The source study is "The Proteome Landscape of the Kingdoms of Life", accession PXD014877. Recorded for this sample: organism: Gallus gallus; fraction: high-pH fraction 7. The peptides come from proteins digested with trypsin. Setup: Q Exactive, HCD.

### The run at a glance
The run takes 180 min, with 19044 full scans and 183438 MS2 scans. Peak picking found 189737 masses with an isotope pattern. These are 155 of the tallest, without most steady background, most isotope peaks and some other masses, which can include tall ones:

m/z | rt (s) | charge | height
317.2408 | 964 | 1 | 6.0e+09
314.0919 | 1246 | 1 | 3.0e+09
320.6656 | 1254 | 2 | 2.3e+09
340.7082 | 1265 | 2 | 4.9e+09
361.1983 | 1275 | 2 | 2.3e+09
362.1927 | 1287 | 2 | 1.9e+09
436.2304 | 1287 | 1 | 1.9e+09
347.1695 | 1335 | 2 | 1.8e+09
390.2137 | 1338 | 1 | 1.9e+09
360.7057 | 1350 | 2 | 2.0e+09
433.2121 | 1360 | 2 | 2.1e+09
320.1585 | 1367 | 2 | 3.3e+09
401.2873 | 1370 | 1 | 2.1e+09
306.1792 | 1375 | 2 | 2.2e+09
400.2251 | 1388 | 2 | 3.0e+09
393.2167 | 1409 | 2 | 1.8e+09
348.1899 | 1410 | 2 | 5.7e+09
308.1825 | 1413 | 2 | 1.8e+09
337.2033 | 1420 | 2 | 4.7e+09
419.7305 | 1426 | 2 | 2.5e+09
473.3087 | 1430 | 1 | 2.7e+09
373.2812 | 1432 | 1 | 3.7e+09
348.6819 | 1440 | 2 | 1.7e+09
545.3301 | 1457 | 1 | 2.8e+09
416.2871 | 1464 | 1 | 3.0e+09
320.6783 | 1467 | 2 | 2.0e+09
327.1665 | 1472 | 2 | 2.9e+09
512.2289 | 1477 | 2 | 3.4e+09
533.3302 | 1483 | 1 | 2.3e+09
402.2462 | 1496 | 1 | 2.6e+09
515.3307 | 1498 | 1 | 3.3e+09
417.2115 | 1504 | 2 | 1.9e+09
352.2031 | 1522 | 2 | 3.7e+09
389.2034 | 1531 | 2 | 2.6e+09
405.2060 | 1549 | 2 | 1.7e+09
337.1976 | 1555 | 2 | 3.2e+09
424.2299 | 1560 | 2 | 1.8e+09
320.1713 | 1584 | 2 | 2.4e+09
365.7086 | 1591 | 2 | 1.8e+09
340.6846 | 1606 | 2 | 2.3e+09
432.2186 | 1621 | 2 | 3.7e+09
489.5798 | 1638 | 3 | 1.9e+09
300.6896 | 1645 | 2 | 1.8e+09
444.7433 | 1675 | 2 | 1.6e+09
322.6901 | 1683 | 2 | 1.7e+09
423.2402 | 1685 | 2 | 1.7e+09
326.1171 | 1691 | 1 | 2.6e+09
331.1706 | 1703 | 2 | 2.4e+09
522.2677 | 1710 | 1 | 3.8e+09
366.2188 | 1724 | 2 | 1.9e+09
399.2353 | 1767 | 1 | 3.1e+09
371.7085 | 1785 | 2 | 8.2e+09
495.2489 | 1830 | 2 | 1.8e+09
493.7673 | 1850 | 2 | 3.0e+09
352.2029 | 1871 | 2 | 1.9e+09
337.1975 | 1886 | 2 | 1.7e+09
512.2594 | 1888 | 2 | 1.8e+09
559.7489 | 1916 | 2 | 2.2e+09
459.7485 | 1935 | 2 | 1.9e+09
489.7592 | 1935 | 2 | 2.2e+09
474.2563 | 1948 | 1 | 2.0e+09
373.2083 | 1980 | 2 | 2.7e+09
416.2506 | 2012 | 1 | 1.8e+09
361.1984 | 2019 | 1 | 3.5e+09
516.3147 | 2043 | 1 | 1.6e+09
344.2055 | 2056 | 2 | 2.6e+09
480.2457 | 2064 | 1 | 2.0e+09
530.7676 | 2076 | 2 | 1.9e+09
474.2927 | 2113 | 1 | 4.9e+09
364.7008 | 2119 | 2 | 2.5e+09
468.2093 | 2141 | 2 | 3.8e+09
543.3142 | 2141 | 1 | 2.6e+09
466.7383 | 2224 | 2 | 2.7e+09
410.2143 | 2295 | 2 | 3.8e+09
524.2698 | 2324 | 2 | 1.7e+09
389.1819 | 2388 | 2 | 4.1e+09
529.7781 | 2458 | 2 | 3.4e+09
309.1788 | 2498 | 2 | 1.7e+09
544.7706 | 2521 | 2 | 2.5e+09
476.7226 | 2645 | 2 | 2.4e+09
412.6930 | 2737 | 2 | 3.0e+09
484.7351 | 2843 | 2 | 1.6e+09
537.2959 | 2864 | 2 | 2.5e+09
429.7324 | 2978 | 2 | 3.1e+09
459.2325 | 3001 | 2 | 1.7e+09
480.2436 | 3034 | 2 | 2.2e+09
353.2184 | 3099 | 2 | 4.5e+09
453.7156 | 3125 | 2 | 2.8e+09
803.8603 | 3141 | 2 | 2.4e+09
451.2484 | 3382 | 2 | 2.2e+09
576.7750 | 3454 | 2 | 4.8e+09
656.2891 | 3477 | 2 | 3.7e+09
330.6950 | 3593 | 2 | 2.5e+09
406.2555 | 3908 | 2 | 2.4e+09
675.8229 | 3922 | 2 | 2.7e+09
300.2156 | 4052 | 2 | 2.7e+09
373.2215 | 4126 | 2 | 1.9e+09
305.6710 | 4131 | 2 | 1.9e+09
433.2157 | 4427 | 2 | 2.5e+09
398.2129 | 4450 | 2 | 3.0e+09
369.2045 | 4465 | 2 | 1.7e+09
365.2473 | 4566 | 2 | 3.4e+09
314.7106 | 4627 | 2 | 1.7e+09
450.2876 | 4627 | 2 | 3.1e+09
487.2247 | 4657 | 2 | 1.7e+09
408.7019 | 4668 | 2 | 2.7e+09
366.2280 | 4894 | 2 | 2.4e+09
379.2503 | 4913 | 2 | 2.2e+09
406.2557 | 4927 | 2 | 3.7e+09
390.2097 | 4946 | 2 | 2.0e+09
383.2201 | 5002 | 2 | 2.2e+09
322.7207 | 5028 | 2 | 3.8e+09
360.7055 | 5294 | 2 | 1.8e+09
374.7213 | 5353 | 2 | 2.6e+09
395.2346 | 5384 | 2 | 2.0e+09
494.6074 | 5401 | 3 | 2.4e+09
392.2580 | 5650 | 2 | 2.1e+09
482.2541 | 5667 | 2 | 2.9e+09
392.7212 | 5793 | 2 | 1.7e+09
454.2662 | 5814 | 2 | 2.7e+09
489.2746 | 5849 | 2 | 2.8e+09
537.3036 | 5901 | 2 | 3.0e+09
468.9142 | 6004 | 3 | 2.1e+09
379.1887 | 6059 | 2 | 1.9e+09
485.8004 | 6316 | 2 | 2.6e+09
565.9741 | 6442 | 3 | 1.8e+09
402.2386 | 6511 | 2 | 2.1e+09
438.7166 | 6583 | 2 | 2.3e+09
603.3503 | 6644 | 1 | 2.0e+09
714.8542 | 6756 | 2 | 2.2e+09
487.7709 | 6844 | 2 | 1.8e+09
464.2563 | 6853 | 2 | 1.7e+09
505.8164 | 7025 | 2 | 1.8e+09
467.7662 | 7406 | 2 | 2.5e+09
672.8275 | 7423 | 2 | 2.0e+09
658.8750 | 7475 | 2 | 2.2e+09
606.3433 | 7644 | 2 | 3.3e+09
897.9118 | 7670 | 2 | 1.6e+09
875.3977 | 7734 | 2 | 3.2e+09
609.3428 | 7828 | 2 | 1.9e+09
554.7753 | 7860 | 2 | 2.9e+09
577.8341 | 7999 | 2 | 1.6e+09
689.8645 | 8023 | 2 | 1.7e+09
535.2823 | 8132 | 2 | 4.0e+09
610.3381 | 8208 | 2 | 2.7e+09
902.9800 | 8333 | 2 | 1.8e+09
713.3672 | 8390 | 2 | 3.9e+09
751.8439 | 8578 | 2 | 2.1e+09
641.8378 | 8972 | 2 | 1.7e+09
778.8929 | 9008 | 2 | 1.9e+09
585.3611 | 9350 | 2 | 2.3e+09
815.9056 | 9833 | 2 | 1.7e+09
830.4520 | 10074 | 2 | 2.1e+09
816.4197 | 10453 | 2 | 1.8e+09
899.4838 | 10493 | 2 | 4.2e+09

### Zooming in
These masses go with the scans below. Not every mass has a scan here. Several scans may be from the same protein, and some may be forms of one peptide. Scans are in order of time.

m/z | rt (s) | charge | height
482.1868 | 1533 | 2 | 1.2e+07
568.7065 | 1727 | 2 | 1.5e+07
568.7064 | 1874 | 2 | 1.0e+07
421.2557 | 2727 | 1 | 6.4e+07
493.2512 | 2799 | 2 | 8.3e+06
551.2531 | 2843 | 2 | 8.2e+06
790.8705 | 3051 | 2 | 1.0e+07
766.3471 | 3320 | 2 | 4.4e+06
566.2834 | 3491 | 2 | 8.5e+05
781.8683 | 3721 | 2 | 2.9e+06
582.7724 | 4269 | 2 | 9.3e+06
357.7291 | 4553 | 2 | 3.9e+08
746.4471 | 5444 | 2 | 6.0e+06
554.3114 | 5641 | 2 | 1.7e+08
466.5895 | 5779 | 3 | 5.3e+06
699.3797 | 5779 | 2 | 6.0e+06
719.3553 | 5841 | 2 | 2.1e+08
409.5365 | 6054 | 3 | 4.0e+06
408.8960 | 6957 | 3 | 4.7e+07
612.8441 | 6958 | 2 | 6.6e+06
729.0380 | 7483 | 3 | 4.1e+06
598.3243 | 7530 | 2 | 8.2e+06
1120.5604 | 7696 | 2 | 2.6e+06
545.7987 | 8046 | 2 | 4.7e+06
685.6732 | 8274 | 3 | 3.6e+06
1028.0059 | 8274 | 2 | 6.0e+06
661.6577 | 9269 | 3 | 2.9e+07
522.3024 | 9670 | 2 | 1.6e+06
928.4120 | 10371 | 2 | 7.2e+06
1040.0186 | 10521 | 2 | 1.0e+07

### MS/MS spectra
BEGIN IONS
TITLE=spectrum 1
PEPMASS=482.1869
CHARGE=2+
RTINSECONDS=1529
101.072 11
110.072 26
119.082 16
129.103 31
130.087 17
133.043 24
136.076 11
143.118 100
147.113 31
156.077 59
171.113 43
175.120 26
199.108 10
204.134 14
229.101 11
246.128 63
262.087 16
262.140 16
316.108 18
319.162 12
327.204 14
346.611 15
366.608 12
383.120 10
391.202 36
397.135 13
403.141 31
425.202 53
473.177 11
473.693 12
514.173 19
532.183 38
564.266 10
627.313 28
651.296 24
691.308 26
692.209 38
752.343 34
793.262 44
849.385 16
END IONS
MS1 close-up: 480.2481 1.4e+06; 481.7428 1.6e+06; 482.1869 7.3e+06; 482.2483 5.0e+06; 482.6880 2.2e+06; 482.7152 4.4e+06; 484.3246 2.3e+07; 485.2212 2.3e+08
Peptide: GLTC(+57.02)ESC(+57.02)H
Chance of being right: 99%
Source protein: Metastasis associated 1 family member 2 (MTA2, A0A8V0XCH4)
What each peak is: 156.077 y1+, 316.108 y2+, 403.141 y3+, 532.183 y4+, 692.209 y5+, 346.611 y5++, 793.262 y6+, 397.135 y6++, 171.113 b2+, 514.173 y4-H2O+, 143.118 a2+, 262.087 TC(+57.02) internal, 110.072 immonium H, 133.043 immonium C(cam)

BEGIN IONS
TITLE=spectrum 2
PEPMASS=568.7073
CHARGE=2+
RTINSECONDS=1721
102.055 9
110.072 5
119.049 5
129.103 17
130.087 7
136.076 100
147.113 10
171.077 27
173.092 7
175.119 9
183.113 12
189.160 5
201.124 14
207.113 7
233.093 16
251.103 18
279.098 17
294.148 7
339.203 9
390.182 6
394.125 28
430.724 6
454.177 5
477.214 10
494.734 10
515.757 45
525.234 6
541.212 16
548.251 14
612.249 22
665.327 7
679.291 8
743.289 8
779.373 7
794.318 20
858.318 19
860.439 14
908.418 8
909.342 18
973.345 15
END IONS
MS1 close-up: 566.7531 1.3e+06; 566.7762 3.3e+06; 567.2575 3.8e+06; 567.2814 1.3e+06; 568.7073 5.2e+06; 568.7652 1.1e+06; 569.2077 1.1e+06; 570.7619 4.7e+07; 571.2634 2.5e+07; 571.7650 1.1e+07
Peptide: YDDMASC(+57.02)M(+15.99)K
Chance of being right: 99%
Source protein: 14-3-3 protein zeta (YWHAZ, Q5ZKC9)
What each peak is: 147.113 y1+, 294.148 y2+, 454.177 y3+, 541.212 y4+, 612.249 y5+, 743.289 y6+, 858.318 y7+, 973.345 y8+, 279.098 b2+, 394.125 b3+, 129.103 y1-H2O+, 130.087 y1-NH3+, 390.182 y3-CH4SO+, 477.214 y4-CH4SO+, 548.251 y5-CH4SO+, 679.291 y6-CH4SO+, 794.318 y7-CH4SO+, 909.342 y8-CH4SO+, 251.103 a2+, 136.076 immonium Y

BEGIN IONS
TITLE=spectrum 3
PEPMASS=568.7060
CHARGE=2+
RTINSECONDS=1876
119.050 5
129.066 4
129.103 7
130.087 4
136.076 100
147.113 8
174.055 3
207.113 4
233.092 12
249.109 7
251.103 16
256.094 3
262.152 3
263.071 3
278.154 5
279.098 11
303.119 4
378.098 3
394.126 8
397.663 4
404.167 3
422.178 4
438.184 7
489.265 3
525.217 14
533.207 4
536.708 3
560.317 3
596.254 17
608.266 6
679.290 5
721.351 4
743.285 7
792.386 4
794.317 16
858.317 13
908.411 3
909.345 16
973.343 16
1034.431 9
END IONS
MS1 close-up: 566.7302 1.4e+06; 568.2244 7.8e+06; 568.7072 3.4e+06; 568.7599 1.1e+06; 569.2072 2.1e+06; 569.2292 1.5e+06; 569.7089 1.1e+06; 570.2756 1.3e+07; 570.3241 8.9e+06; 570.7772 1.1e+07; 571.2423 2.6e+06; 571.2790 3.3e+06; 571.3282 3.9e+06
The same precursor as scan 2, but 3 min later. A modification may sit on another residue here, which would move the fragments between the two sites. Shared peaks include that scan's b2+, b3+, y1+, y6+, y7+ and y8+.
Peptide: YDDM(+15.99)ASC(+57.02)MK
Chance of being right: 99%
Source protein: 14-3-3 protein zeta (YWHAZ, Q5ZKC9)
What each peak is: 147.113 y1+, 278.154 y2+, 438.184 y3+, 525.217 y4+, 596.254 y5+, 743.285 y6+, 858.317 y7+, 973.343 y8+, 279.098 b2+, 394.126 b3+, 129.103 y1-H2O+, 130.087 y1-NH3+, 679.290 y6-CH4SO+, 794.317 y7-CH4SO+, 909.345 y8-CH4SO+, 251.103 a2+, 536.708 parent-CH4SO++, 263.071 DM(+15.99) internal, 378.098 DDM(+15.99) internal, 136.076 immonium Y

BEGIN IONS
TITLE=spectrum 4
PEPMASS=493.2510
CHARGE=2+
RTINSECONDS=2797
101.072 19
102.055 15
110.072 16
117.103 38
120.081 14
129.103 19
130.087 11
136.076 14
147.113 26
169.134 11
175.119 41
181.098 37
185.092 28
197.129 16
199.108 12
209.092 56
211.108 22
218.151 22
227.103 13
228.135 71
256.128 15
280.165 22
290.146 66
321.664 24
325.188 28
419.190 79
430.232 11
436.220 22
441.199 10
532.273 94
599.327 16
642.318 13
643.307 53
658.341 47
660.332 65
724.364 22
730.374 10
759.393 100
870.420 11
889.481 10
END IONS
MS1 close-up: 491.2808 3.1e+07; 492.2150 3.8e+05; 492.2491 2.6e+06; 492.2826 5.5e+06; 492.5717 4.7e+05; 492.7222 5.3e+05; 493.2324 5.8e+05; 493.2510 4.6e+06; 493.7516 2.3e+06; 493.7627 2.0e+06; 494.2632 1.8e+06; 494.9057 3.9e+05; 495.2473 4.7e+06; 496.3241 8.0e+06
Peptide: none found

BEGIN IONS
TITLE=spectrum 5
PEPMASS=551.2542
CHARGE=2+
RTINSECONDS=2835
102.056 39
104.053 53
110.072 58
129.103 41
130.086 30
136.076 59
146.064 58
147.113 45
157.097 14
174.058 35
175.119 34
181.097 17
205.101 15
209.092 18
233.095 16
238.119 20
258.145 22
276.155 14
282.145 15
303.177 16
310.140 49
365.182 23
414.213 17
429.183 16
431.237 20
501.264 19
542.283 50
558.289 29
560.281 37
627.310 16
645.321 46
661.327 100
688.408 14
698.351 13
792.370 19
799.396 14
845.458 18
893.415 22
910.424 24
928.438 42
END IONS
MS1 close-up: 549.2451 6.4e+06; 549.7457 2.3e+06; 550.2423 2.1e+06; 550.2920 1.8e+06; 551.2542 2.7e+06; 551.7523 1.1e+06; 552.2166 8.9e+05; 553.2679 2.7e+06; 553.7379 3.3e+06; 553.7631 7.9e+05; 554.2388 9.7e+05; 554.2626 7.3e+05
Peptide: (-17.03)-QPTMTEQQR
Chance of being right: 99%
Source protein: Metastasis associated 1 family member 2 (MTA2, A0A8V0XCH4)
What each peak is: 175.119 y1+, 303.177 y2+, 431.237 y3+, 560.281 y4+, 661.327 y5+, 792.370 y6+, 893.415 y7+, 209.092 b2+, 310.140 b3+, 414.213 y3-NH3+, 181.097 a2+, 282.145 a3+, 102.056 immonium E, 104.053 immonium M

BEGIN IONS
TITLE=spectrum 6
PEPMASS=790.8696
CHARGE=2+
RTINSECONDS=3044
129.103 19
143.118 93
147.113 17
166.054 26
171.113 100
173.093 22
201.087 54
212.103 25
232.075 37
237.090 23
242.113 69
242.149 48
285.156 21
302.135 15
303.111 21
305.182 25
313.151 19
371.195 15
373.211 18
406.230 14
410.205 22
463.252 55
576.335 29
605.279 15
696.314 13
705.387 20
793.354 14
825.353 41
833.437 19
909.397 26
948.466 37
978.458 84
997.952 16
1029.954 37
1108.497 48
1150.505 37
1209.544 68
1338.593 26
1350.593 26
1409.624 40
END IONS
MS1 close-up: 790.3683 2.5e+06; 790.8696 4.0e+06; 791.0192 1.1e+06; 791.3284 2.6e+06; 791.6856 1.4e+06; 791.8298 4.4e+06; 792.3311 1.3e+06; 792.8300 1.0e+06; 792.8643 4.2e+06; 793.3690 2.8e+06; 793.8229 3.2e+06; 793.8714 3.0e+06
Peptide: AVAETC(+57.02)DQELGTGTK via the M+1 peak
Chance of being right: 99%
Source protein: Kell metallo-endopeptidase (Kell blood group) (KEL, A0A8V0ZJU5)
What each peak is: 147.113 y1+, 305.182 y3+, 406.230 y4+, 463.252 y5+, 576.335 y6+, 705.387 y7+, 833.437 y8+, 948.466 y9+, 1108.497 y10+, 1209.544 y11+, 605.279 y11++, 1338.593 y12+, 1409.624 y13+, 171.113 b2+, 242.149 b3+, 371.195 b4+, 129.103 y1-H2O+, 696.314 y13-H2O++, 143.118 a2+, 173.093 AE-CO internal, 201.087 AE internal, 302.135 AET internal

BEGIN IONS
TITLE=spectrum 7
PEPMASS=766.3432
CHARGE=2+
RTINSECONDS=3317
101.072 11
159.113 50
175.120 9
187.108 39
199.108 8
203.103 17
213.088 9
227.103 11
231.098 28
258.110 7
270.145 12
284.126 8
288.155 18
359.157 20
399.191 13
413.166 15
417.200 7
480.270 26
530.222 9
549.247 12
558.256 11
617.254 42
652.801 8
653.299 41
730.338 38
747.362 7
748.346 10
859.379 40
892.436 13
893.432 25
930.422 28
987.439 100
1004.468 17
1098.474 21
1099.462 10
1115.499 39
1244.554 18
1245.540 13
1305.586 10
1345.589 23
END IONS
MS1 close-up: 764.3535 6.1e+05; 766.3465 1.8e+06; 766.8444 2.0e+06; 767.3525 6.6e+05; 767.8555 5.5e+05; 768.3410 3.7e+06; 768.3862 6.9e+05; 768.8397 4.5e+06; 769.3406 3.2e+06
Peptide: none found

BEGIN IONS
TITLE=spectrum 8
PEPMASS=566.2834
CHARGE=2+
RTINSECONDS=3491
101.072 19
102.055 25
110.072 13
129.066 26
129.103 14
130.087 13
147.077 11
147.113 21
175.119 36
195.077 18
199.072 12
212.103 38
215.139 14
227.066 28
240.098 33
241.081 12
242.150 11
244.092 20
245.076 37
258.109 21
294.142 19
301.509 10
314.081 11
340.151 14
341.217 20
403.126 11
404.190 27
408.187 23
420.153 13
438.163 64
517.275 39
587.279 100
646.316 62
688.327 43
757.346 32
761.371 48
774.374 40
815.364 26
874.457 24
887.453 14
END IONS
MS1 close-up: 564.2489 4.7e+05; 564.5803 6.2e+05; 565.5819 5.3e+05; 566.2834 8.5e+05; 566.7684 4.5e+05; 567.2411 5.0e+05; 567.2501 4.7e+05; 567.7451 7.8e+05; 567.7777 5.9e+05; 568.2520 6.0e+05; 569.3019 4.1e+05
Peptide: not identified
A peptide near this m/z would explain some peaks: EDLQELNDR (2+), giving 175.119 y1+, 245.076 b2+, 404.190 y3+, 517.275 y4+, 646.316 y5+, 774.374 y6+, 887.453 y7+

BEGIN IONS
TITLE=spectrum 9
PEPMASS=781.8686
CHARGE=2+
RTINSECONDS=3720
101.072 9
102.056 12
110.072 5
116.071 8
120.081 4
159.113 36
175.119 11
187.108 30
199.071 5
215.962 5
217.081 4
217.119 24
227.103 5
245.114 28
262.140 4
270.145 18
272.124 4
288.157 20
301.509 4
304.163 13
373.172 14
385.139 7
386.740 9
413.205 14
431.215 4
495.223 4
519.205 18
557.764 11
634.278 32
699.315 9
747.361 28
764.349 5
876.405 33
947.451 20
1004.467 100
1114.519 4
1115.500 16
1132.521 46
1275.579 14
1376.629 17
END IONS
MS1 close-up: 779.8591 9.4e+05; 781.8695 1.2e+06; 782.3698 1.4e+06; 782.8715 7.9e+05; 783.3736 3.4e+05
Peptide: SVTE(+14.02)QGAELSNEER
Chance of being right: 90%
Source protein: 14-3-3 protein zeta (YWHAZ, Q5ZKC9)
What each peak is: 175.119 y1+, 304.163 y2+, 634.278 y5+, 747.361 y6+, 876.405 y7+, 947.451 y8+, 1004.467 y9+, 1132.521 y10+, 1275.579 y11+, 1376.629 y12+, 187.108 b2+, 288.157 b3+, 431.215 b4+, 1114.519 y10-H2O+, 1115.500 y10-NH3+, 557.764 y10-H2O++, 270.145 b3-H2O+, 413.205 b4-H2O+, 159.113 a2+, 217.119 TE(+14.02)-CO internal, 227.103 TE(+14.02)-H2O internal, 245.114 TE(+14.02) internal, 272.124 E(+14.02)Q internal, 373.172 TE(+14.02)Q internal, 101.072 immonium Q, 102.056 immonium E

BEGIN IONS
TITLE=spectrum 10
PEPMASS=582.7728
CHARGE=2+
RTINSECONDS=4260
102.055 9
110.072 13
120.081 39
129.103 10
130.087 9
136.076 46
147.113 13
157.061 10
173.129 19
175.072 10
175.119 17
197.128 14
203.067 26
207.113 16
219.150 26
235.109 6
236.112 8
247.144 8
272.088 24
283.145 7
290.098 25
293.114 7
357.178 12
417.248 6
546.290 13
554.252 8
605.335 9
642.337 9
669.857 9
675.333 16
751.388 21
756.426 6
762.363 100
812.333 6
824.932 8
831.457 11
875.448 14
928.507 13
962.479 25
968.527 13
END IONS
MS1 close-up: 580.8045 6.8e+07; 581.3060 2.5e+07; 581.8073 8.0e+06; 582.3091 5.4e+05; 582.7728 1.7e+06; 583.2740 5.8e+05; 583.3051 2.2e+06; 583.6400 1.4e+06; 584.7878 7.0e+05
Peptide: SDSISEELER
Chance of being right: 99%
Source protein: KAT8 regulatory NSL complex subunit 1 (KANSL1, A0A3Q2UI25)
What each peak is: 175.119 y1+, 417.248 y3+, 546.290 y4+, 675.333 y5+, 762.363 y6+, 875.448 y7+, 962.479 y8+, 203.067 b2+, 290.098 b3+, 272.088 b3-H2O+, 175.072 a2+, 102.055 immonium E

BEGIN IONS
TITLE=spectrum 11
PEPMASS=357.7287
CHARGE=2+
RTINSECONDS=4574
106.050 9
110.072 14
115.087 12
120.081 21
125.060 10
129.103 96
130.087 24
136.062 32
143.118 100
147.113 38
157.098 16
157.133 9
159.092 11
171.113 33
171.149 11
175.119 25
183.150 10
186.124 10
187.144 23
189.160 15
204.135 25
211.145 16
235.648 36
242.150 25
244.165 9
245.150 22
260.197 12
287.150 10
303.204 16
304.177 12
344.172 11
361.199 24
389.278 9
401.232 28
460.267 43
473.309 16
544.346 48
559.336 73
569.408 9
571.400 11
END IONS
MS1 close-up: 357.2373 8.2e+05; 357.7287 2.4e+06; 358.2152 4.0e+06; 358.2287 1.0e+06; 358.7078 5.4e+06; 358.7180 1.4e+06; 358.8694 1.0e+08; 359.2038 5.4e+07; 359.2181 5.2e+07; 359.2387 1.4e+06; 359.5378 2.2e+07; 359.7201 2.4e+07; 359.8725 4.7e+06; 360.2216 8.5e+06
Peptide: GLAGLVGK
Chance of being right: 80%
Source protein: Metastasis associated 1 family member 2 (MTA2, A0A8V0XCH4), if the peptide is right
What each peak is: 147.113 y1+, 204.135 y2+, 303.204 y3+, 473.309 y5+, 544.346 y6+, 171.113 b2+, 242.150 b3+, 129.103 y1-H2O+, 130.087 y1-NH3+, 186.124 y2-H2O+, 143.118 a2+

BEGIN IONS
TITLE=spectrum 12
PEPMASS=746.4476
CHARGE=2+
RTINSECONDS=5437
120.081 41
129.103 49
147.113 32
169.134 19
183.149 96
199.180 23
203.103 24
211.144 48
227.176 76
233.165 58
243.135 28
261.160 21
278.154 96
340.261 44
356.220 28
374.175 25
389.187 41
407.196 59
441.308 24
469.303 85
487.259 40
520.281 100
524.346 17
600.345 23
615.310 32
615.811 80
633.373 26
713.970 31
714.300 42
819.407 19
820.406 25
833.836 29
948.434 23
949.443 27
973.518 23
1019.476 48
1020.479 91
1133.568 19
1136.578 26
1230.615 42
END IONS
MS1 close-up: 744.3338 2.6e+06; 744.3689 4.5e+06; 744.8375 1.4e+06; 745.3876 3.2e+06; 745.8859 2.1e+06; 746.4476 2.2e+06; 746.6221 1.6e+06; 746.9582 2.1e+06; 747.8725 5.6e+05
Peptide: unassigned

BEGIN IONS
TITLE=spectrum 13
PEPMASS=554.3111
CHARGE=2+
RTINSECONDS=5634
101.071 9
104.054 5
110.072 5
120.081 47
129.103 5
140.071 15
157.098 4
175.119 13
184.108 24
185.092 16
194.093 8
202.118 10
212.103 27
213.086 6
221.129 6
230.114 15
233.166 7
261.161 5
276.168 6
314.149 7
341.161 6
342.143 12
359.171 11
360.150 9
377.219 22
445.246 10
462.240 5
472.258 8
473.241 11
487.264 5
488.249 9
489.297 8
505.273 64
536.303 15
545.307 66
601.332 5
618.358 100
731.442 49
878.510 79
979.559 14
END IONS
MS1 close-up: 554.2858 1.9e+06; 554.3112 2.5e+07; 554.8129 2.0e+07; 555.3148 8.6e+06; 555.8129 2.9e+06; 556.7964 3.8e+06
Peptide: QTFLLQTTR
Chance of being right: 99%
Source protein: Metastasis associated 1 family member 2 (MTA2, A0A8V0XCH4)
What each peak is: 175.119 y1+, 276.168 y2+, 377.219 y3+, 505.273 y4+, 618.358 y5+, 731.442 y6+, 878.510 y7+, 979.559 y8+, 230.114 b2+, 487.264 y4-H2O+, 488.249 y4-NH3+, 601.332 y5-NH3+, 212.103 b2-H2O+, 213.086 b2-NH3+, 359.171 b3-H2O+, 472.258 b4-H2O+, 473.241 b4-NH3+, 101.071 a1+, 202.118 a2+, 545.307 parent-H2O++, 233.166 FL-CO internal, 261.161 FL internal, 120.081 immonium F

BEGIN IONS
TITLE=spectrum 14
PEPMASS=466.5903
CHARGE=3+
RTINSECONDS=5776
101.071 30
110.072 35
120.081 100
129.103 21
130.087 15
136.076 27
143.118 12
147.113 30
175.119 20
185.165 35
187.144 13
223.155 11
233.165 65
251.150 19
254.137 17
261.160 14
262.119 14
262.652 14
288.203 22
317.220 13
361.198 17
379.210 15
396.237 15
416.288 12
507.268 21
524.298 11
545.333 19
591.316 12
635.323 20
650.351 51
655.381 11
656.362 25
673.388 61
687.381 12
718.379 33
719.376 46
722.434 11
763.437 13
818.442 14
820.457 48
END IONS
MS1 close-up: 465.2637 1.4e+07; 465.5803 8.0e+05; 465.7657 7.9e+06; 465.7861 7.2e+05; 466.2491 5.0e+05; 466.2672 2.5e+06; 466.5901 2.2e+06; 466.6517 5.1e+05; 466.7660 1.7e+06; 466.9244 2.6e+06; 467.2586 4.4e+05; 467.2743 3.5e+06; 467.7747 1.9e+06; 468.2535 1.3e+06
Peptide: HIQQQLGGFLEK
Chance of being right: 99%
Source protein: KAT8 regulatory NSL complex subunit 1 (KANSL1, A0A3Q2UI25)
What each peak is: 147.113 y1+, 650.351 y6+, 763.437 y7+, 251.150 b2+, 379.210 b3+, 507.268 b4+, 254.137 b4++, 635.323 b5+, 129.103 y1-H2O+, 130.087 y1-NH3+, 361.198 b3-H2O+, 223.155 a2+, 262.119 GGF internal, 101.071 immonium Q, 110.072 immonium H, 120.081 immonium F

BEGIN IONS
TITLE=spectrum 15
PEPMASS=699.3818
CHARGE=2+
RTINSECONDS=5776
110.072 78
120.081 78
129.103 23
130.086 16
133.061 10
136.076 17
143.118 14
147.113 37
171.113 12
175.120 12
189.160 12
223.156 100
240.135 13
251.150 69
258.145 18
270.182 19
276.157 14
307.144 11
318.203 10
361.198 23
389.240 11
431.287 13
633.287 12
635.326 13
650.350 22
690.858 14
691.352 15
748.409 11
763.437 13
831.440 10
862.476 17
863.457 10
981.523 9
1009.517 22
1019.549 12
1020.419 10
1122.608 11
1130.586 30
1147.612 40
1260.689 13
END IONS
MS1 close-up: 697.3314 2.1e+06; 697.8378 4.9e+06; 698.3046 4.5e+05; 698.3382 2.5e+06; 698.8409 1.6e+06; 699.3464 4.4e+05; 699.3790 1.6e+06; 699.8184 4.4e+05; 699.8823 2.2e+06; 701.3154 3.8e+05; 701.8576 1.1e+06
The same neutral mass as scan 14, at another charge and at about the same time. The peaks in common include scan 14's b2+, b5+, y1+, y6+ and y7+.
Peptide: HIQQQLGGFLEK
Chance of being right: 99%
Source protein: KAT8 regulatory NSL complex subunit 1 (KANSL1, A0A3Q2UI25)
What each peak is: 147.113 y1+, 276.157 y2+, 389.240 y3+, 650.350 y6+, 763.437 y7+, 1019.549 y9+, 1147.612 y10+, 1260.689 y11+, 251.150 b2+, 635.326 b5+, 748.409 b6+, 1009.517 b9+, 1122.608 b10+, 129.103 y1-H2O+, 130.086 y1-NH3+, 258.145 y2-H2O+, 1130.586 y10-NH3+, 361.198 b3-H2O+, 223.156 a2+, 981.523 a9+, 143.118 LG-CO internal, 171.113 LG internal, 110.072 immonium H, 120.081 immonium F

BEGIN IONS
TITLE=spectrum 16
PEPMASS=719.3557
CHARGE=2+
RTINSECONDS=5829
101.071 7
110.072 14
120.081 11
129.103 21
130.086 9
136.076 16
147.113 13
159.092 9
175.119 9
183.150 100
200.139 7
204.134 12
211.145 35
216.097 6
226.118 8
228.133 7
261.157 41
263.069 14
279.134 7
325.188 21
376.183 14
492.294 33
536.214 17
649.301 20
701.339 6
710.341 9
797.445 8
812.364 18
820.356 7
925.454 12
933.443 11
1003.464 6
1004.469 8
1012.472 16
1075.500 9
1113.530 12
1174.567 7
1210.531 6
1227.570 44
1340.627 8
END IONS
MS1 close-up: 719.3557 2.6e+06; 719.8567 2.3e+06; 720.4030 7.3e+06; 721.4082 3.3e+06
Peptide: PINTSLYLC(+57.02)DNK
Chance of being right: 90%
What each peak is: 147.113 y1+, 261.157 y2+, 376.183 y3+, 536.214 y4+, 649.301 y5+, 812.364 y6+, 925.454 y7+, 1012.472 y8+, 1113.530 y9+, 1227.570 y10+, 211.145 b2+, 325.188 b3+, 129.103 y1-H2O+, 130.086 y1-NH3+, 1210.531 y10-NH3+, 183.150 a2+, 200.139 IN-CO internal, 216.097 NT internal, 228.133 IN internal, 136.076 immonium Y

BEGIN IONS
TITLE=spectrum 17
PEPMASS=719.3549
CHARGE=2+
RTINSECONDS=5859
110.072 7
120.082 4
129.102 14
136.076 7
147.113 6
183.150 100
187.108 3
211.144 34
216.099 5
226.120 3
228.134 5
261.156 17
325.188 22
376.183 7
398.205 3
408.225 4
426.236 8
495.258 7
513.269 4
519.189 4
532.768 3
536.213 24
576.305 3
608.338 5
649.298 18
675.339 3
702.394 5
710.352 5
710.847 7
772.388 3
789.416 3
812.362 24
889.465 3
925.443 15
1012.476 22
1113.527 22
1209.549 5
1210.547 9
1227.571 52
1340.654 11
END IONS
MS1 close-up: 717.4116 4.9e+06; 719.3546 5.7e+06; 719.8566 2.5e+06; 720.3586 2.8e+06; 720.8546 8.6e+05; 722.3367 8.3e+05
The same precursor as scan 16. Recurring here: that scan's y3+, y4+, y5+, y6+, y7+, y8+, y9+ and y10+.
Peptide: PINTSLYLC(+57.02)DNK
Chance of being right: 90%
What each peak is: 147.113 y1+, 261.156 y2+, 376.183 y3+, 536.213 y4+, 649.298 y5+, 812.362 y6+, 925.443 y7+, 1012.476 y8+, 1113.527 y9+, 1227.571 y10+, 1340.654 y11+, 211.144 b2+, 325.188 b3+, 426.236 b4+, 513.269 b5+, 789.416 b7+, 129.102 y1-H2O+, 519.189 y4-NH3+, 1209.549 y10-H2O+, 1210.547 y10-NH3+, 408.225 b4-H2O+, 495.258 b5-H2O+, 608.338 b6-H2O+, 772.388 b7-NH3+, 183.150 a2+, 710.352 parent-H2O++, 710.847 parent-NH3++, 216.099 NT internal, 228.134 IN internal, 136.076 immonium Y

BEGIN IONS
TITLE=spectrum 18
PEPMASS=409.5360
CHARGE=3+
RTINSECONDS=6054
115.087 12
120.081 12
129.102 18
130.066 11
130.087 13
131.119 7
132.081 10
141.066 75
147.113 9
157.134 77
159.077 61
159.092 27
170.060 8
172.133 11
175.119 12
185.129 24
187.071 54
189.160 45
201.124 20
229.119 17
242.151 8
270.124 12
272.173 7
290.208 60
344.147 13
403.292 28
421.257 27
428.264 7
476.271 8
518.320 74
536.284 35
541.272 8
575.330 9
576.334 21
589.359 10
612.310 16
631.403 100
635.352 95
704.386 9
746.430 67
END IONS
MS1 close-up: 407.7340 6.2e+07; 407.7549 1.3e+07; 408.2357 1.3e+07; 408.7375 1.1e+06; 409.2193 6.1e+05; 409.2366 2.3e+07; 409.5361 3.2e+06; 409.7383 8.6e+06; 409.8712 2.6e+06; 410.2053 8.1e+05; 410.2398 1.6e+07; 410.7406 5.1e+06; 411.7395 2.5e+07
Peptide: EWWLAEAHGK
Chance of being right: 55%
Source protein: Dynamin-binding protein (DNMBP, A0A8V0ZUM6), if the peptide is right
What each peak is: 147.113 y1+, 541.272 y5+, 612.310 y6+, 129.102 y1-H2O+, 130.087 y1-NH3+, 159.092 immonium W

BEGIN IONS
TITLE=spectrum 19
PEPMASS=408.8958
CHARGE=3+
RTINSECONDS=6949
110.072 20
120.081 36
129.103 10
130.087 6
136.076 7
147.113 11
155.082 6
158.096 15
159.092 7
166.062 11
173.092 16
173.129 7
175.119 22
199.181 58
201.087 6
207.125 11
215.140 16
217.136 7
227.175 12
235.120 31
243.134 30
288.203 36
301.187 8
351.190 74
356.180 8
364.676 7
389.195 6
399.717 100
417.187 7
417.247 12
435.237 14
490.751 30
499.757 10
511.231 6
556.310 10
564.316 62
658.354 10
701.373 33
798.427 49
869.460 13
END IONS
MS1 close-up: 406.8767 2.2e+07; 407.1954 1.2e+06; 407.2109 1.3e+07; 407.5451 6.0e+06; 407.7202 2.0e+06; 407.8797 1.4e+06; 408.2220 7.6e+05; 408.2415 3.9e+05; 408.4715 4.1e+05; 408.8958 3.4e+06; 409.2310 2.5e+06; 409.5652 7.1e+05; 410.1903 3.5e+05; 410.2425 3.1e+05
Peptide: LLEAPHFEIR
Chance of being right: 99%
Source protein: Kell metallo-endopeptidase (Kell blood group) (KEL, A0A8V0ZJU5)
What each peak is: 175.119 y1+, 288.203 y2+, 417.247 y3+, 564.316 y4+, 701.373 y5+, 351.190 y5++, 798.427 y6+, 399.717 y6++, 869.460 y7+, 435.237 y7++, 499.757 y8++, 227.175 b2+, 490.751 y8-H2O++, 199.181 a2+, 173.092 EA-CO internal, 201.087 EA internal, 207.125 PH-CO internal, 215.140 LE-CO internal, 235.120 PH internal, 243.134 LE internal, 511.231 PHFE internal, 110.072 immonium H, 120.081 immonium F

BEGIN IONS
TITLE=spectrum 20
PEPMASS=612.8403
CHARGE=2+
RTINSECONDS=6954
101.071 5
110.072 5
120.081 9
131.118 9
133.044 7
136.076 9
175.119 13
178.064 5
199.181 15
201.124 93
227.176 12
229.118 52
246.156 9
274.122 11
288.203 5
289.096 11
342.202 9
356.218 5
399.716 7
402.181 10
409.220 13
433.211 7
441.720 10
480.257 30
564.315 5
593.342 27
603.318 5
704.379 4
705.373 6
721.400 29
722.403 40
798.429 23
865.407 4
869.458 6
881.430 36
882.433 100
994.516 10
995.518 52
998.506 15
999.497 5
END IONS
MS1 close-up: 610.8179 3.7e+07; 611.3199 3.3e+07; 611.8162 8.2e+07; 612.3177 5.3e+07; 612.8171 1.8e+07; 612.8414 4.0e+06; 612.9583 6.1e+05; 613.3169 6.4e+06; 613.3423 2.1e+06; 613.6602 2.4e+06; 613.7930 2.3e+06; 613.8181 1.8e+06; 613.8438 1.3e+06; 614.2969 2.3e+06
Same neutral mass as scan 19, in a different charge state and at about the same time. Shared peaks include that scan's b2+, y1+, y2+, y4+, y6+, y6++ and y7+.
Peptide: LLEAPHFEIR
Chance of being right: 99%
Source protein: Kell metallo-endopeptidase (Kell blood group) (KEL, A0A8V0ZJU5)
What each peak is: 175.119 y1+, 288.203 y2+, 564.315 y4+, 798.429 y6+, 399.716 y6++, 869.458 y7+, 998.506 y8+, 227.176 b2+, 356.218 b3+, 199.181 a2+, 110.072 immonium H, 120.081 immonium F
Likely co-fragmented peptide: DIIC(+57.02)QIAYAR (2+), giving 229.118 b2+, 246.156 y2+, 342.202 b3+, 409.220 y3+, 480.257 y4+, 593.342 y5+, 721.400 y6+, 881.430 y7+, 994.516 y8+

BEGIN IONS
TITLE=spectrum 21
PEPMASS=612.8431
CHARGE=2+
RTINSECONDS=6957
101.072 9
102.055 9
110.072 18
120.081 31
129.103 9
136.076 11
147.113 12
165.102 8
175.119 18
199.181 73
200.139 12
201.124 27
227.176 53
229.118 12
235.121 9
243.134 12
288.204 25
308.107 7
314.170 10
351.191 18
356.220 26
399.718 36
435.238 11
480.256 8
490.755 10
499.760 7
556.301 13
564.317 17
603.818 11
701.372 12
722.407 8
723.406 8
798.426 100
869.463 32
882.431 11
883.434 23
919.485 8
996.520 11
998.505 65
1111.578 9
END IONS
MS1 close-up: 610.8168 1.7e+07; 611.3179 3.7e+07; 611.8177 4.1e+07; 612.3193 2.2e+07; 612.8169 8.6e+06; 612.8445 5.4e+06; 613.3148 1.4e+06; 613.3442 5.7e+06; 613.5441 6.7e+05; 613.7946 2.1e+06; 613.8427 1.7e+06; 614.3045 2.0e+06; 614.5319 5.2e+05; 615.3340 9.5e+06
The same precursor as scan 20 and at about the same time. Recurring here: scan 20's b3+, y1+, y2+, y4+, y6+, y6++, y7+ and y8+.
Peptide: LLEAPHFEIR
Chance of being right: 99%
Source protein: Kell metallo-endopeptidase (Kell blood group) (KEL, A0A8V0ZJU5)
What each peak is: 175.119 y1+, 288.204 y2+, 564.317 y4+, 701.372 y5+, 351.191 y5++, 798.426 y6+, 399.718 y6++, 869.463 y7+, 435.238 y7++, 998.505 y8+, 499.760 y8++, 1111.578 y9+, 556.301 y9++, 227.176 b2+, 356.220 b3+, 490.755 y8-H2O++, 199.181 a2+, 235.121 PH internal, 243.134 LE internal, 314.170 LEA internal, 102.055 immonium E, 110.072 immonium H, 120.081 immonium F

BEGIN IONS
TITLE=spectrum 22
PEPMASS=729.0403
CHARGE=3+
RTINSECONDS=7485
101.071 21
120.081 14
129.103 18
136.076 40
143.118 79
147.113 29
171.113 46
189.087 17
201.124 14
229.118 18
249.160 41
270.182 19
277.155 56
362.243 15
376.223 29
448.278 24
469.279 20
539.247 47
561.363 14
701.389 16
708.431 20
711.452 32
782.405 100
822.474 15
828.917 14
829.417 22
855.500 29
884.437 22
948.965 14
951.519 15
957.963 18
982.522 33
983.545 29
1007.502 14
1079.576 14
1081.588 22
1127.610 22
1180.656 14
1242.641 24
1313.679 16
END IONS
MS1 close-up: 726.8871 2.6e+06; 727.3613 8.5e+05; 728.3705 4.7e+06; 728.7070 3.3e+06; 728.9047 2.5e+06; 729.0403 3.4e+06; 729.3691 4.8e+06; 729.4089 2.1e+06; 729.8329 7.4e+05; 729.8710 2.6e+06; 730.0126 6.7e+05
Peptide: GIVEQSQQAYQEAFEISKK via the M+2 peak
Chance of being right: 90%
Source protein: 14-3-3 protein zeta (YWHAZ, Q5ZKC9)
What each peak is: 147.113 y1+, 362.243 y3+, 376.223 y6++, 822.474 y7+, 951.519 y8+, 1079.576 y9+, 1242.641 y10+, 1313.679 y11+, 828.917 y14++, 171.113 b2+, 270.182 b3+, 129.103 y1-H2O+, 884.437 y15-NH3++, 948.965 y16-NH3++, 143.118 a2+, 101.071 immonium Q, 120.081 immonium F, 136.076 immonium Y, 829.417 y14++ isotope

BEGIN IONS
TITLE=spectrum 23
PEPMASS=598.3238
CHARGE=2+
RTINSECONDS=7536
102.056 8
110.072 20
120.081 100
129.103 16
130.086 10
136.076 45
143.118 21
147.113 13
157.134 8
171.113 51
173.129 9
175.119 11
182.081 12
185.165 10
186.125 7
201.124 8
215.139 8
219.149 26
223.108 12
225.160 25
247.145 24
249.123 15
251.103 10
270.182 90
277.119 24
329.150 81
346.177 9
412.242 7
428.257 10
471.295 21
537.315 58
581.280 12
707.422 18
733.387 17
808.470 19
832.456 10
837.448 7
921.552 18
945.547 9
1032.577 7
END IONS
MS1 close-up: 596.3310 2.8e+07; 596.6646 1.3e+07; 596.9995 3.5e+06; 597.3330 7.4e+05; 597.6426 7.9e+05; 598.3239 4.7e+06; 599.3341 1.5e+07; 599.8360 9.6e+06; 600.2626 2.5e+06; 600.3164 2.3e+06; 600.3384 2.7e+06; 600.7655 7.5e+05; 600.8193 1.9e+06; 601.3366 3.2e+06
Peptide: YSLVFDPVQK
Chance of being right: 95%
Source protein: Metastasis associated 1 family member 2 (MTA2, A0A8V0XCH4)
What each peak is: 147.113 y1+, 471.295 y4+, 733.387 y6+, 832.456 y7+, 945.547 y8+, 1032.577 y9+, 251.103 b2+, 129.103 y1-H2O+, 130.086 y1-NH3+, 346.177 b3-H2O+, 223.108 a2+, 120.081 immonium F, 136.076 immonium Y

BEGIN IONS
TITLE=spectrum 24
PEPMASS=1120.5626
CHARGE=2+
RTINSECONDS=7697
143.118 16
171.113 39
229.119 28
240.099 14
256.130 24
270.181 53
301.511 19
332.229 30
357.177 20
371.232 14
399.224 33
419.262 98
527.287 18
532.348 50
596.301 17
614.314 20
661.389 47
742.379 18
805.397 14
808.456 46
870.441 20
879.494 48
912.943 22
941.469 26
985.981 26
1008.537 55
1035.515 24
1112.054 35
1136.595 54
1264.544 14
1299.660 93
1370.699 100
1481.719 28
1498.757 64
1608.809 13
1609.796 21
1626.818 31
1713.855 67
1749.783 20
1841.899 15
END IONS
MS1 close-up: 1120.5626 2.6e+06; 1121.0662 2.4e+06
Peptide: GIVEQSQQAYQEAFEISK(+57.02)K
Chance of being right: 75%
Source protein: 14-3-3 protein zeta (YWHAZ, Q5ZKC9), if the peptide is right
What each peak is: 332.229 y2+, 419.262 y3+, 532.348 y4+, 661.389 y5+, 808.456 y6+, 879.494 y7+, 1008.537 y8+, 1136.595 y9+, 1299.660 y10+, 1370.699 y11+, 1498.757 y12+, 1626.818 y13+, 1713.855 y14+, 1841.899 y15+, 985.981 y16++, 1035.515 y17++, 171.113 b2+, 270.181 b3+, 399.224 b4+, 527.287 b5+, 614.314 b6+, 742.379 b7+, 870.441 b8+, 941.469 b9+, 1481.719 y12-NH3+, 1608.809 y13-H2O+, 1609.796 y13-NH3+, 805.397 y13-NH3++, 912.943 y15-NH3++, 596.301 b6-H2O+, 143.118 a2+, 371.232 a4+, 1112.054 parent-NH3++, 229.119 VE internal, 357.177 VEQ internal

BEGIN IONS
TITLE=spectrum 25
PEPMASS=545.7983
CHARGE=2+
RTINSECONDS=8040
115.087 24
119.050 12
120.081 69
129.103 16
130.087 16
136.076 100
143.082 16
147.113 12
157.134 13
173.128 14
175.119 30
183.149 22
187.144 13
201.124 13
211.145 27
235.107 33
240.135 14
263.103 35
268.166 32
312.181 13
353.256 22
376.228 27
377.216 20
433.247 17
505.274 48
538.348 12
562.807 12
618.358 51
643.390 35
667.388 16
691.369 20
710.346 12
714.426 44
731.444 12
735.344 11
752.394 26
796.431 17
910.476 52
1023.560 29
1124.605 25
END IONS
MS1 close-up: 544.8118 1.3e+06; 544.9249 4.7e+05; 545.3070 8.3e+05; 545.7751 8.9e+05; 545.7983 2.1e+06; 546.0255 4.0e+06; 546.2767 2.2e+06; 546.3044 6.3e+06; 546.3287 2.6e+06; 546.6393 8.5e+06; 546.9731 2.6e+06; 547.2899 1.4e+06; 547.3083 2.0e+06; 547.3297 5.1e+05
Relative to scan 13, the neutral mass is about 17.03 Da lighter. Shared peaks include that scan's y1+, y3+, y4+, y5+ and y6+.
Peptide: (-17.03)-QTFLLQTTR
Chance of being right: 99%
Source protein: Metastasis associated 1 family member 2 (MTA2, A0A8V0XCH4)
What each peak is: 175.119 y1+, 377.216 y3+, 505.274 y4+, 618.358 y5+, 731.444 y6+, 120.081 immonium F

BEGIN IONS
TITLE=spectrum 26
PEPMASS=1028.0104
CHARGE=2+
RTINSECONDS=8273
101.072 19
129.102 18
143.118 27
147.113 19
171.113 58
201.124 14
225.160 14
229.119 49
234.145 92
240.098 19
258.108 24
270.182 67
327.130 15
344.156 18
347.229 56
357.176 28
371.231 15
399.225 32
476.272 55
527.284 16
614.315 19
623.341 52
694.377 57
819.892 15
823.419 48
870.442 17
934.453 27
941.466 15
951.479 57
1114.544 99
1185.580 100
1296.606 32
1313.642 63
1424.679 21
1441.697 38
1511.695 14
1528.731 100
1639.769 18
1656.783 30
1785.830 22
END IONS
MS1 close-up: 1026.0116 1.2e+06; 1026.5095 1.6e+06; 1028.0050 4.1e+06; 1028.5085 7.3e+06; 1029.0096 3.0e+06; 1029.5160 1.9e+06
Peptide: GIVEQSQQAYQEAFEISK
Chance of being right: 90%
Source protein: 14-3-3 protein zeta (YWHAZ, Q5ZKC9)
What each peak is: 147.113 y1+, 234.145 y2+, 347.229 y3+, 476.272 y4+, 623.341 y5+, 694.377 y6+, 823.419 y7+, 951.479 y8+, 1114.544 y9+, 1185.580 y10+, 1313.642 y11+, 1441.697 y12+, 1528.731 y13+, 1656.783 y14+, 1785.830 y15+, 171.113 b2+, 270.182 b3+, 399.225 b4+, 527.284 b5+, 614.315 b6+, 941.466 b9+, 129.102 y1-H2O+, 934.453 y8-NH3+, 1296.606 y11-NH3+, 1424.679 y12-NH3+, 1511.695 y13-NH3+, 1639.769 y14-NH3+, 819.892 y14-H2O++, 143.118 a2+, 371.231 a4+, 201.124 IS internal, 229.119 VE internal, 240.098 EQ-H2O internal, 258.108 EQ internal, 344.156 QSQ internal, 357.176 VEQ internal, 101.072 immonium Q

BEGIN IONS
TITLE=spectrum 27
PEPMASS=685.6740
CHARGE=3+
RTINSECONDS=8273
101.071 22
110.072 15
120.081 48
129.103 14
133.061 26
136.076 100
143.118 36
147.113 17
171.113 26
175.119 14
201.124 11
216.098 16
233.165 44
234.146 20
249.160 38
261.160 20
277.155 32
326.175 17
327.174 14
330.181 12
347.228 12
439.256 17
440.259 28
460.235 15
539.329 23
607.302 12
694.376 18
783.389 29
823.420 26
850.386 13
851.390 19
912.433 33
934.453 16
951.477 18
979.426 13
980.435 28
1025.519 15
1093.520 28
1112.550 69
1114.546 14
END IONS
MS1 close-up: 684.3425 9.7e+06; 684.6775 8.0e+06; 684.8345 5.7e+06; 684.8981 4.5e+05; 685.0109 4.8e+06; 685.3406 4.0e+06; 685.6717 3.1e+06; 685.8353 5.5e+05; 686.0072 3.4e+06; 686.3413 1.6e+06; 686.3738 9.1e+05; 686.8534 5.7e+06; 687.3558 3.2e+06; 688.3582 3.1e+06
The same neutral mass as scan 26, at another charge and at about the same time. The peaks in common include scan 26's b2+, y1+, y2+, y3+, y6+, y7+, y8+ and y9+.
Peptide: GIVEQSQQAYQEAFEISK
Chance of being right: 90%
Source protein: 14-3-3 protein zeta (YWHAZ, Q5ZKC9)
What each peak is: 147.113 y1+, 234.146 y2+, 347.228 y3+, 694.376 y6+, 823.420 y7+, 951.477 y8+, 1114.546 y9+, 171.113 b2+, 129.103 y1-H2O+, 934.453 y8-NH3+, 143.118 a2+, 101.071 immonium Q, 120.081 immonium F, 136.076 immonium Y
Likely co-fragmented peptide: YLLEQDFPGMR (2+), giving 175.119 y1+, 277.155 b2+, 460.235 y4+, 607.302 y5+, 850.386 y7+, 979.426 y8+

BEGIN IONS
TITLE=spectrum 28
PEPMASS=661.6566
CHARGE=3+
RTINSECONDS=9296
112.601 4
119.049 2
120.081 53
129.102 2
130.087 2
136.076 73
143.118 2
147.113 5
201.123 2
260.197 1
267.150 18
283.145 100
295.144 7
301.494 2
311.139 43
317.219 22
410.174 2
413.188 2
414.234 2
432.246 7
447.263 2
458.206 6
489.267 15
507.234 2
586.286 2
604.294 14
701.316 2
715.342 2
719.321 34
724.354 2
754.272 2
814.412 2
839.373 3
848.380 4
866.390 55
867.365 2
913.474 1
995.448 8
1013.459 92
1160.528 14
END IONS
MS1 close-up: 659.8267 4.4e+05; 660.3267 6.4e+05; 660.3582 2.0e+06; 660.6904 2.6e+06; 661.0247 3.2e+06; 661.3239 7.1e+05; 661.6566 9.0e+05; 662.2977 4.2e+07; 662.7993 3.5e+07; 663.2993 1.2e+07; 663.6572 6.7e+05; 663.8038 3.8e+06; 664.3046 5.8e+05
Peptide: HFAGC(+57.02)KLRVPGGC(+57.02)VHC(+57.02)K
Chance of being right: 35%
Next best: YGVM(+15.99)DRTTATGADPVDVAK (confidence 20%)
Different peptides fit this precursor.
Source protein: BTB/POZ and TAZ domain-containing protein 4 (BT4, Q9FJX5, Arabidopsis thaliana), if the peptide is right
What each peak is (top candidate): 147.113 y1+, 1013.459 y9+, 507.234 y9++, 413.188 b4+, 701.316 b6+, 814.412 b7+, 129.102 y1-H2O+, 130.087 y1-NH3+, 120.081 immonium F

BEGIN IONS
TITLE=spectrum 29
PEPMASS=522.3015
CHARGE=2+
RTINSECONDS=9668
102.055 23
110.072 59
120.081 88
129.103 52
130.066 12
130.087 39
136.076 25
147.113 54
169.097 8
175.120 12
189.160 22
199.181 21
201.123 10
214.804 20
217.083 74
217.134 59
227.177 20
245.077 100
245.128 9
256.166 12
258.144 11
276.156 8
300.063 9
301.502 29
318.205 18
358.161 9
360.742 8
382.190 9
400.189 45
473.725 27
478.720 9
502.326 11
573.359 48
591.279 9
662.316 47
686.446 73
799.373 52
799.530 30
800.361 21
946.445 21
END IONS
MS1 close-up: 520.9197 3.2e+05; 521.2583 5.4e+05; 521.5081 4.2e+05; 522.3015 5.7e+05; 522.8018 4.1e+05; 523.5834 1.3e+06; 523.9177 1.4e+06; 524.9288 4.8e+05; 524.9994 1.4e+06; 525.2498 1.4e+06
Peptide: EDIIALIEK
Chance of being right: 95%
Source protein: Uncharacterized protein (A0A3B6PUI0, Triticum aestivum)
What each peak is: 147.113 y1+, 276.156 y2+, 502.326 y4+, 573.359 y5+, 686.446 y6+, 799.530 y7+, 245.077 b2+, 358.161 b3+, 129.103 y1-H2O+, 130.087 y1-NH3+, 258.144 y2-H2O+, 102.055 a1+, 217.083 a2+

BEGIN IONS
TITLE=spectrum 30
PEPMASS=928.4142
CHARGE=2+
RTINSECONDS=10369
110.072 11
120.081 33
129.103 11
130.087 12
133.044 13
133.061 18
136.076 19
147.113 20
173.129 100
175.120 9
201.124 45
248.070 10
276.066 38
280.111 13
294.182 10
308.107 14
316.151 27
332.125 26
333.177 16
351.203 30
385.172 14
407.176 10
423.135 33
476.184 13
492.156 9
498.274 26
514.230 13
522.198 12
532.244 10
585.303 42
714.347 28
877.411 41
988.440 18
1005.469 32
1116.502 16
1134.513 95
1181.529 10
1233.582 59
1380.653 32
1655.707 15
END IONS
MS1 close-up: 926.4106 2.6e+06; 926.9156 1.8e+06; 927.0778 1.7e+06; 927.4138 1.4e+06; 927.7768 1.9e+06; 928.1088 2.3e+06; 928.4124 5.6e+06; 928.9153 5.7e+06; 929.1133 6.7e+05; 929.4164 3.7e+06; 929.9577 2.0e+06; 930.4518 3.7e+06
Peptide: SIDC(+57.02)FVEQYESFGFK
Chance of being right: 99%
Source protein: Kell metallo-endopeptidase (Kell blood group) (KEL, A0A8V0ZJU5)
What each peak is: 147.113 y1+, 294.182 y2+, 351.203 y3+, 498.274 y4+, 585.303 y5+, 714.347 y6+, 877.411 y7+, 1005.469 y8+, 1134.513 y9+, 1233.582 y10+, 1380.653 y11+, 1655.707 y13+, 201.124 b2+, 316.151 b3+, 476.184 b4+, 129.103 y1-H2O+, 130.087 y1-NH3+, 988.440 y8-NH3+, 1116.502 y9-H2O+, 173.129 a2+, 248.070 DC(+57.02)-CO internal, 276.066 DC(+57.02) internal, 280.111 C(+57.02)F-CO internal, 308.107 C(+57.02)F internal, 407.176 C(+57.02)FV internal, 423.135 DC(+57.02)F internal, 120.081 immonium F, 133.044 immonium C(cam), 136.076 immonium Y

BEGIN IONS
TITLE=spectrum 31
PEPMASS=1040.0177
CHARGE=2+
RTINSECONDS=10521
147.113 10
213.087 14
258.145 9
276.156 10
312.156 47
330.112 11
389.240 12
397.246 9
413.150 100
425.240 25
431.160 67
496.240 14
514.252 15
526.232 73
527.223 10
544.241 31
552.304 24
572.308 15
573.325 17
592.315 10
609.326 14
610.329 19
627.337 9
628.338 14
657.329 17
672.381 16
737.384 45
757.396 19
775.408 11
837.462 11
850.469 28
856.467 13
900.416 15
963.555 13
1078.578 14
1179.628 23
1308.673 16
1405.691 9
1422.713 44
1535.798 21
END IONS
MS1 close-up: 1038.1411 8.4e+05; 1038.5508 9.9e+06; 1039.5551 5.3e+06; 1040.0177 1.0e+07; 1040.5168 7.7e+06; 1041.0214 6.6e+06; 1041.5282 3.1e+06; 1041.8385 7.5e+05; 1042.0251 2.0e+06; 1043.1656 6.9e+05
Peptide: C(+39.99)SVTLLNETDILGQYLEK
Chance of being right: 70%
Source protein: Metastasis associated 1 family member 2 (MTA2, A0A8V0XCH4), if the peptide is right
What each peak is: 147.113 y1+, 276.156 y2+, 389.240 y3+, 552.304 y4+, 737.384 y6+, 850.469 y7+, 963.555 y8+, 1078.578 y9+, 1179.628 y10+, 1308.673 y11+, 1422.713 y12+, 1535.798 y13+, 330.112 b3+, 431.160 b4+, 544.241 b5+, 657.329 b6+, 900.416 b8+, 258.145 y2-H2O+, 1405.691 y12-NH3+, 413.150 b4-H2O+, 526.232 b5-H2O+

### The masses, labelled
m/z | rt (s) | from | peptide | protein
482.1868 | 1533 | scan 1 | GLTC(+57.02)ESC(+57.02)H | MTA2
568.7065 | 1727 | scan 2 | YDDMASC(+57.02)M(+15.99)K | YWHAZ
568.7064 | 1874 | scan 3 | YDDM(+15.99)ASC(+57.02)MK | YWHAZ
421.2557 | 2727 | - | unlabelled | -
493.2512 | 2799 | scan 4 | unlabelled | -
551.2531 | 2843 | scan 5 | (-17.03)-QPTMTEQQR | MTA2
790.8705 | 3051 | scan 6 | AVAETC(+57.02)DQELGTGTK via the M+1 peak | KEL
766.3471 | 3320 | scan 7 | unlabelled | -
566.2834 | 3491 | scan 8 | unlabelled | -
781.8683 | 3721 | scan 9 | SVTE(+14.02)QGAELSNEER | YWHAZ
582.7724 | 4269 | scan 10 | SDSISEELER | KANSL1
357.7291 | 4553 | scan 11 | GLAGLVGK (uncertain) | MTA2, if the peptide is right
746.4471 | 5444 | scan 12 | unlabelled | -
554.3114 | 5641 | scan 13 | QTFLLQTTR | MTA2
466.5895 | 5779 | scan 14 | HIQQQLGGFLEK | KANSL1
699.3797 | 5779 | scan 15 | HIQQQLGGFLEK | KANSL1
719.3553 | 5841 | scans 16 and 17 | PINTSLYLC(+57.02)DNK | -
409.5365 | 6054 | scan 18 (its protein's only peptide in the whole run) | EWWLAEAHGK (uncertain) | DNMBP, if the peptide is right (rests on one peptide)
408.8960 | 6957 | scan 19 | LLEAPHFEIR | KEL
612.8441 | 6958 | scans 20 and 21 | LLEAPHFEIR | KEL
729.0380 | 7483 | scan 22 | GIVEQSQQAYQEAFEISKK via the M+2 peak | YWHAZ
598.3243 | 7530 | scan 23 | YSLVFDPVQK | MTA2
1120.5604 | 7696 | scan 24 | GIVEQSQQAYQEAFEISK(+57.02)K (uncertain) | YWHAZ, if the peptide is right
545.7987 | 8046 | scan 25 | (-17.03)-QTFLLQTTR | MTA2
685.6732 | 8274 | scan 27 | GIVEQSQQAYQEAFEISK | YWHAZ
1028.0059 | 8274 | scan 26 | GIVEQSQQAYQEAFEISK | YWHAZ
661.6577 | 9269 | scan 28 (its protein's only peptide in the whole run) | HFAGC(+57.02)KLRVPGGC(+57.02)VHC(+57.02)K (only a guess) | BT4, if the peptide is right (rests on one peptide)
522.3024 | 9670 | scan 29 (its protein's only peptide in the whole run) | EDIIALIEK | Uncharacterized protein (A0A3B6PUI0) (rests on one peptide)
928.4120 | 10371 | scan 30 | SIDC(+57.02)FVEQYESFGFK | KEL
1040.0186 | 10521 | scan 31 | C(+39.99)SVTLLNETDILGQYLEK (uncertain) | MTA2, if the peptide is right

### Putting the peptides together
- Scans 1, 5, 13, 23 and 25: 4 peptides of Metastasis associated 1 family member 2 (MTA2, A0A8V0XCH4). These scans cover residues 72-80, 129-138, 364-371 and 452-460 of its 606 residues. Scans 11 and 31 may belong here too.
- Scans 2, 3, 9, 22, 26 and 27: 4 peptides of 14-3-3 protein zeta (YWHAZ, Q5ZKC9). These scans cover residues 19-41 and 140-158 of its 245 residues. Scan 24 may belong here too.
- Scans 6, 19, 20, 21 and 30: 3 peptides of Kell metallo-endopeptidase (Kell blood group) (KEL, A0A8V0ZJU5). These scans cover residues 3-17, 119-128 and 592-606 of its 718 residues.
- Scans 10, 14 and 15: 2 peptides of KAT8 regulatory NSL complex subunit 1 (KANSL1, A0A3Q2UI25). These scans cover residues 325-336 and 382-391 of its 1114 residues.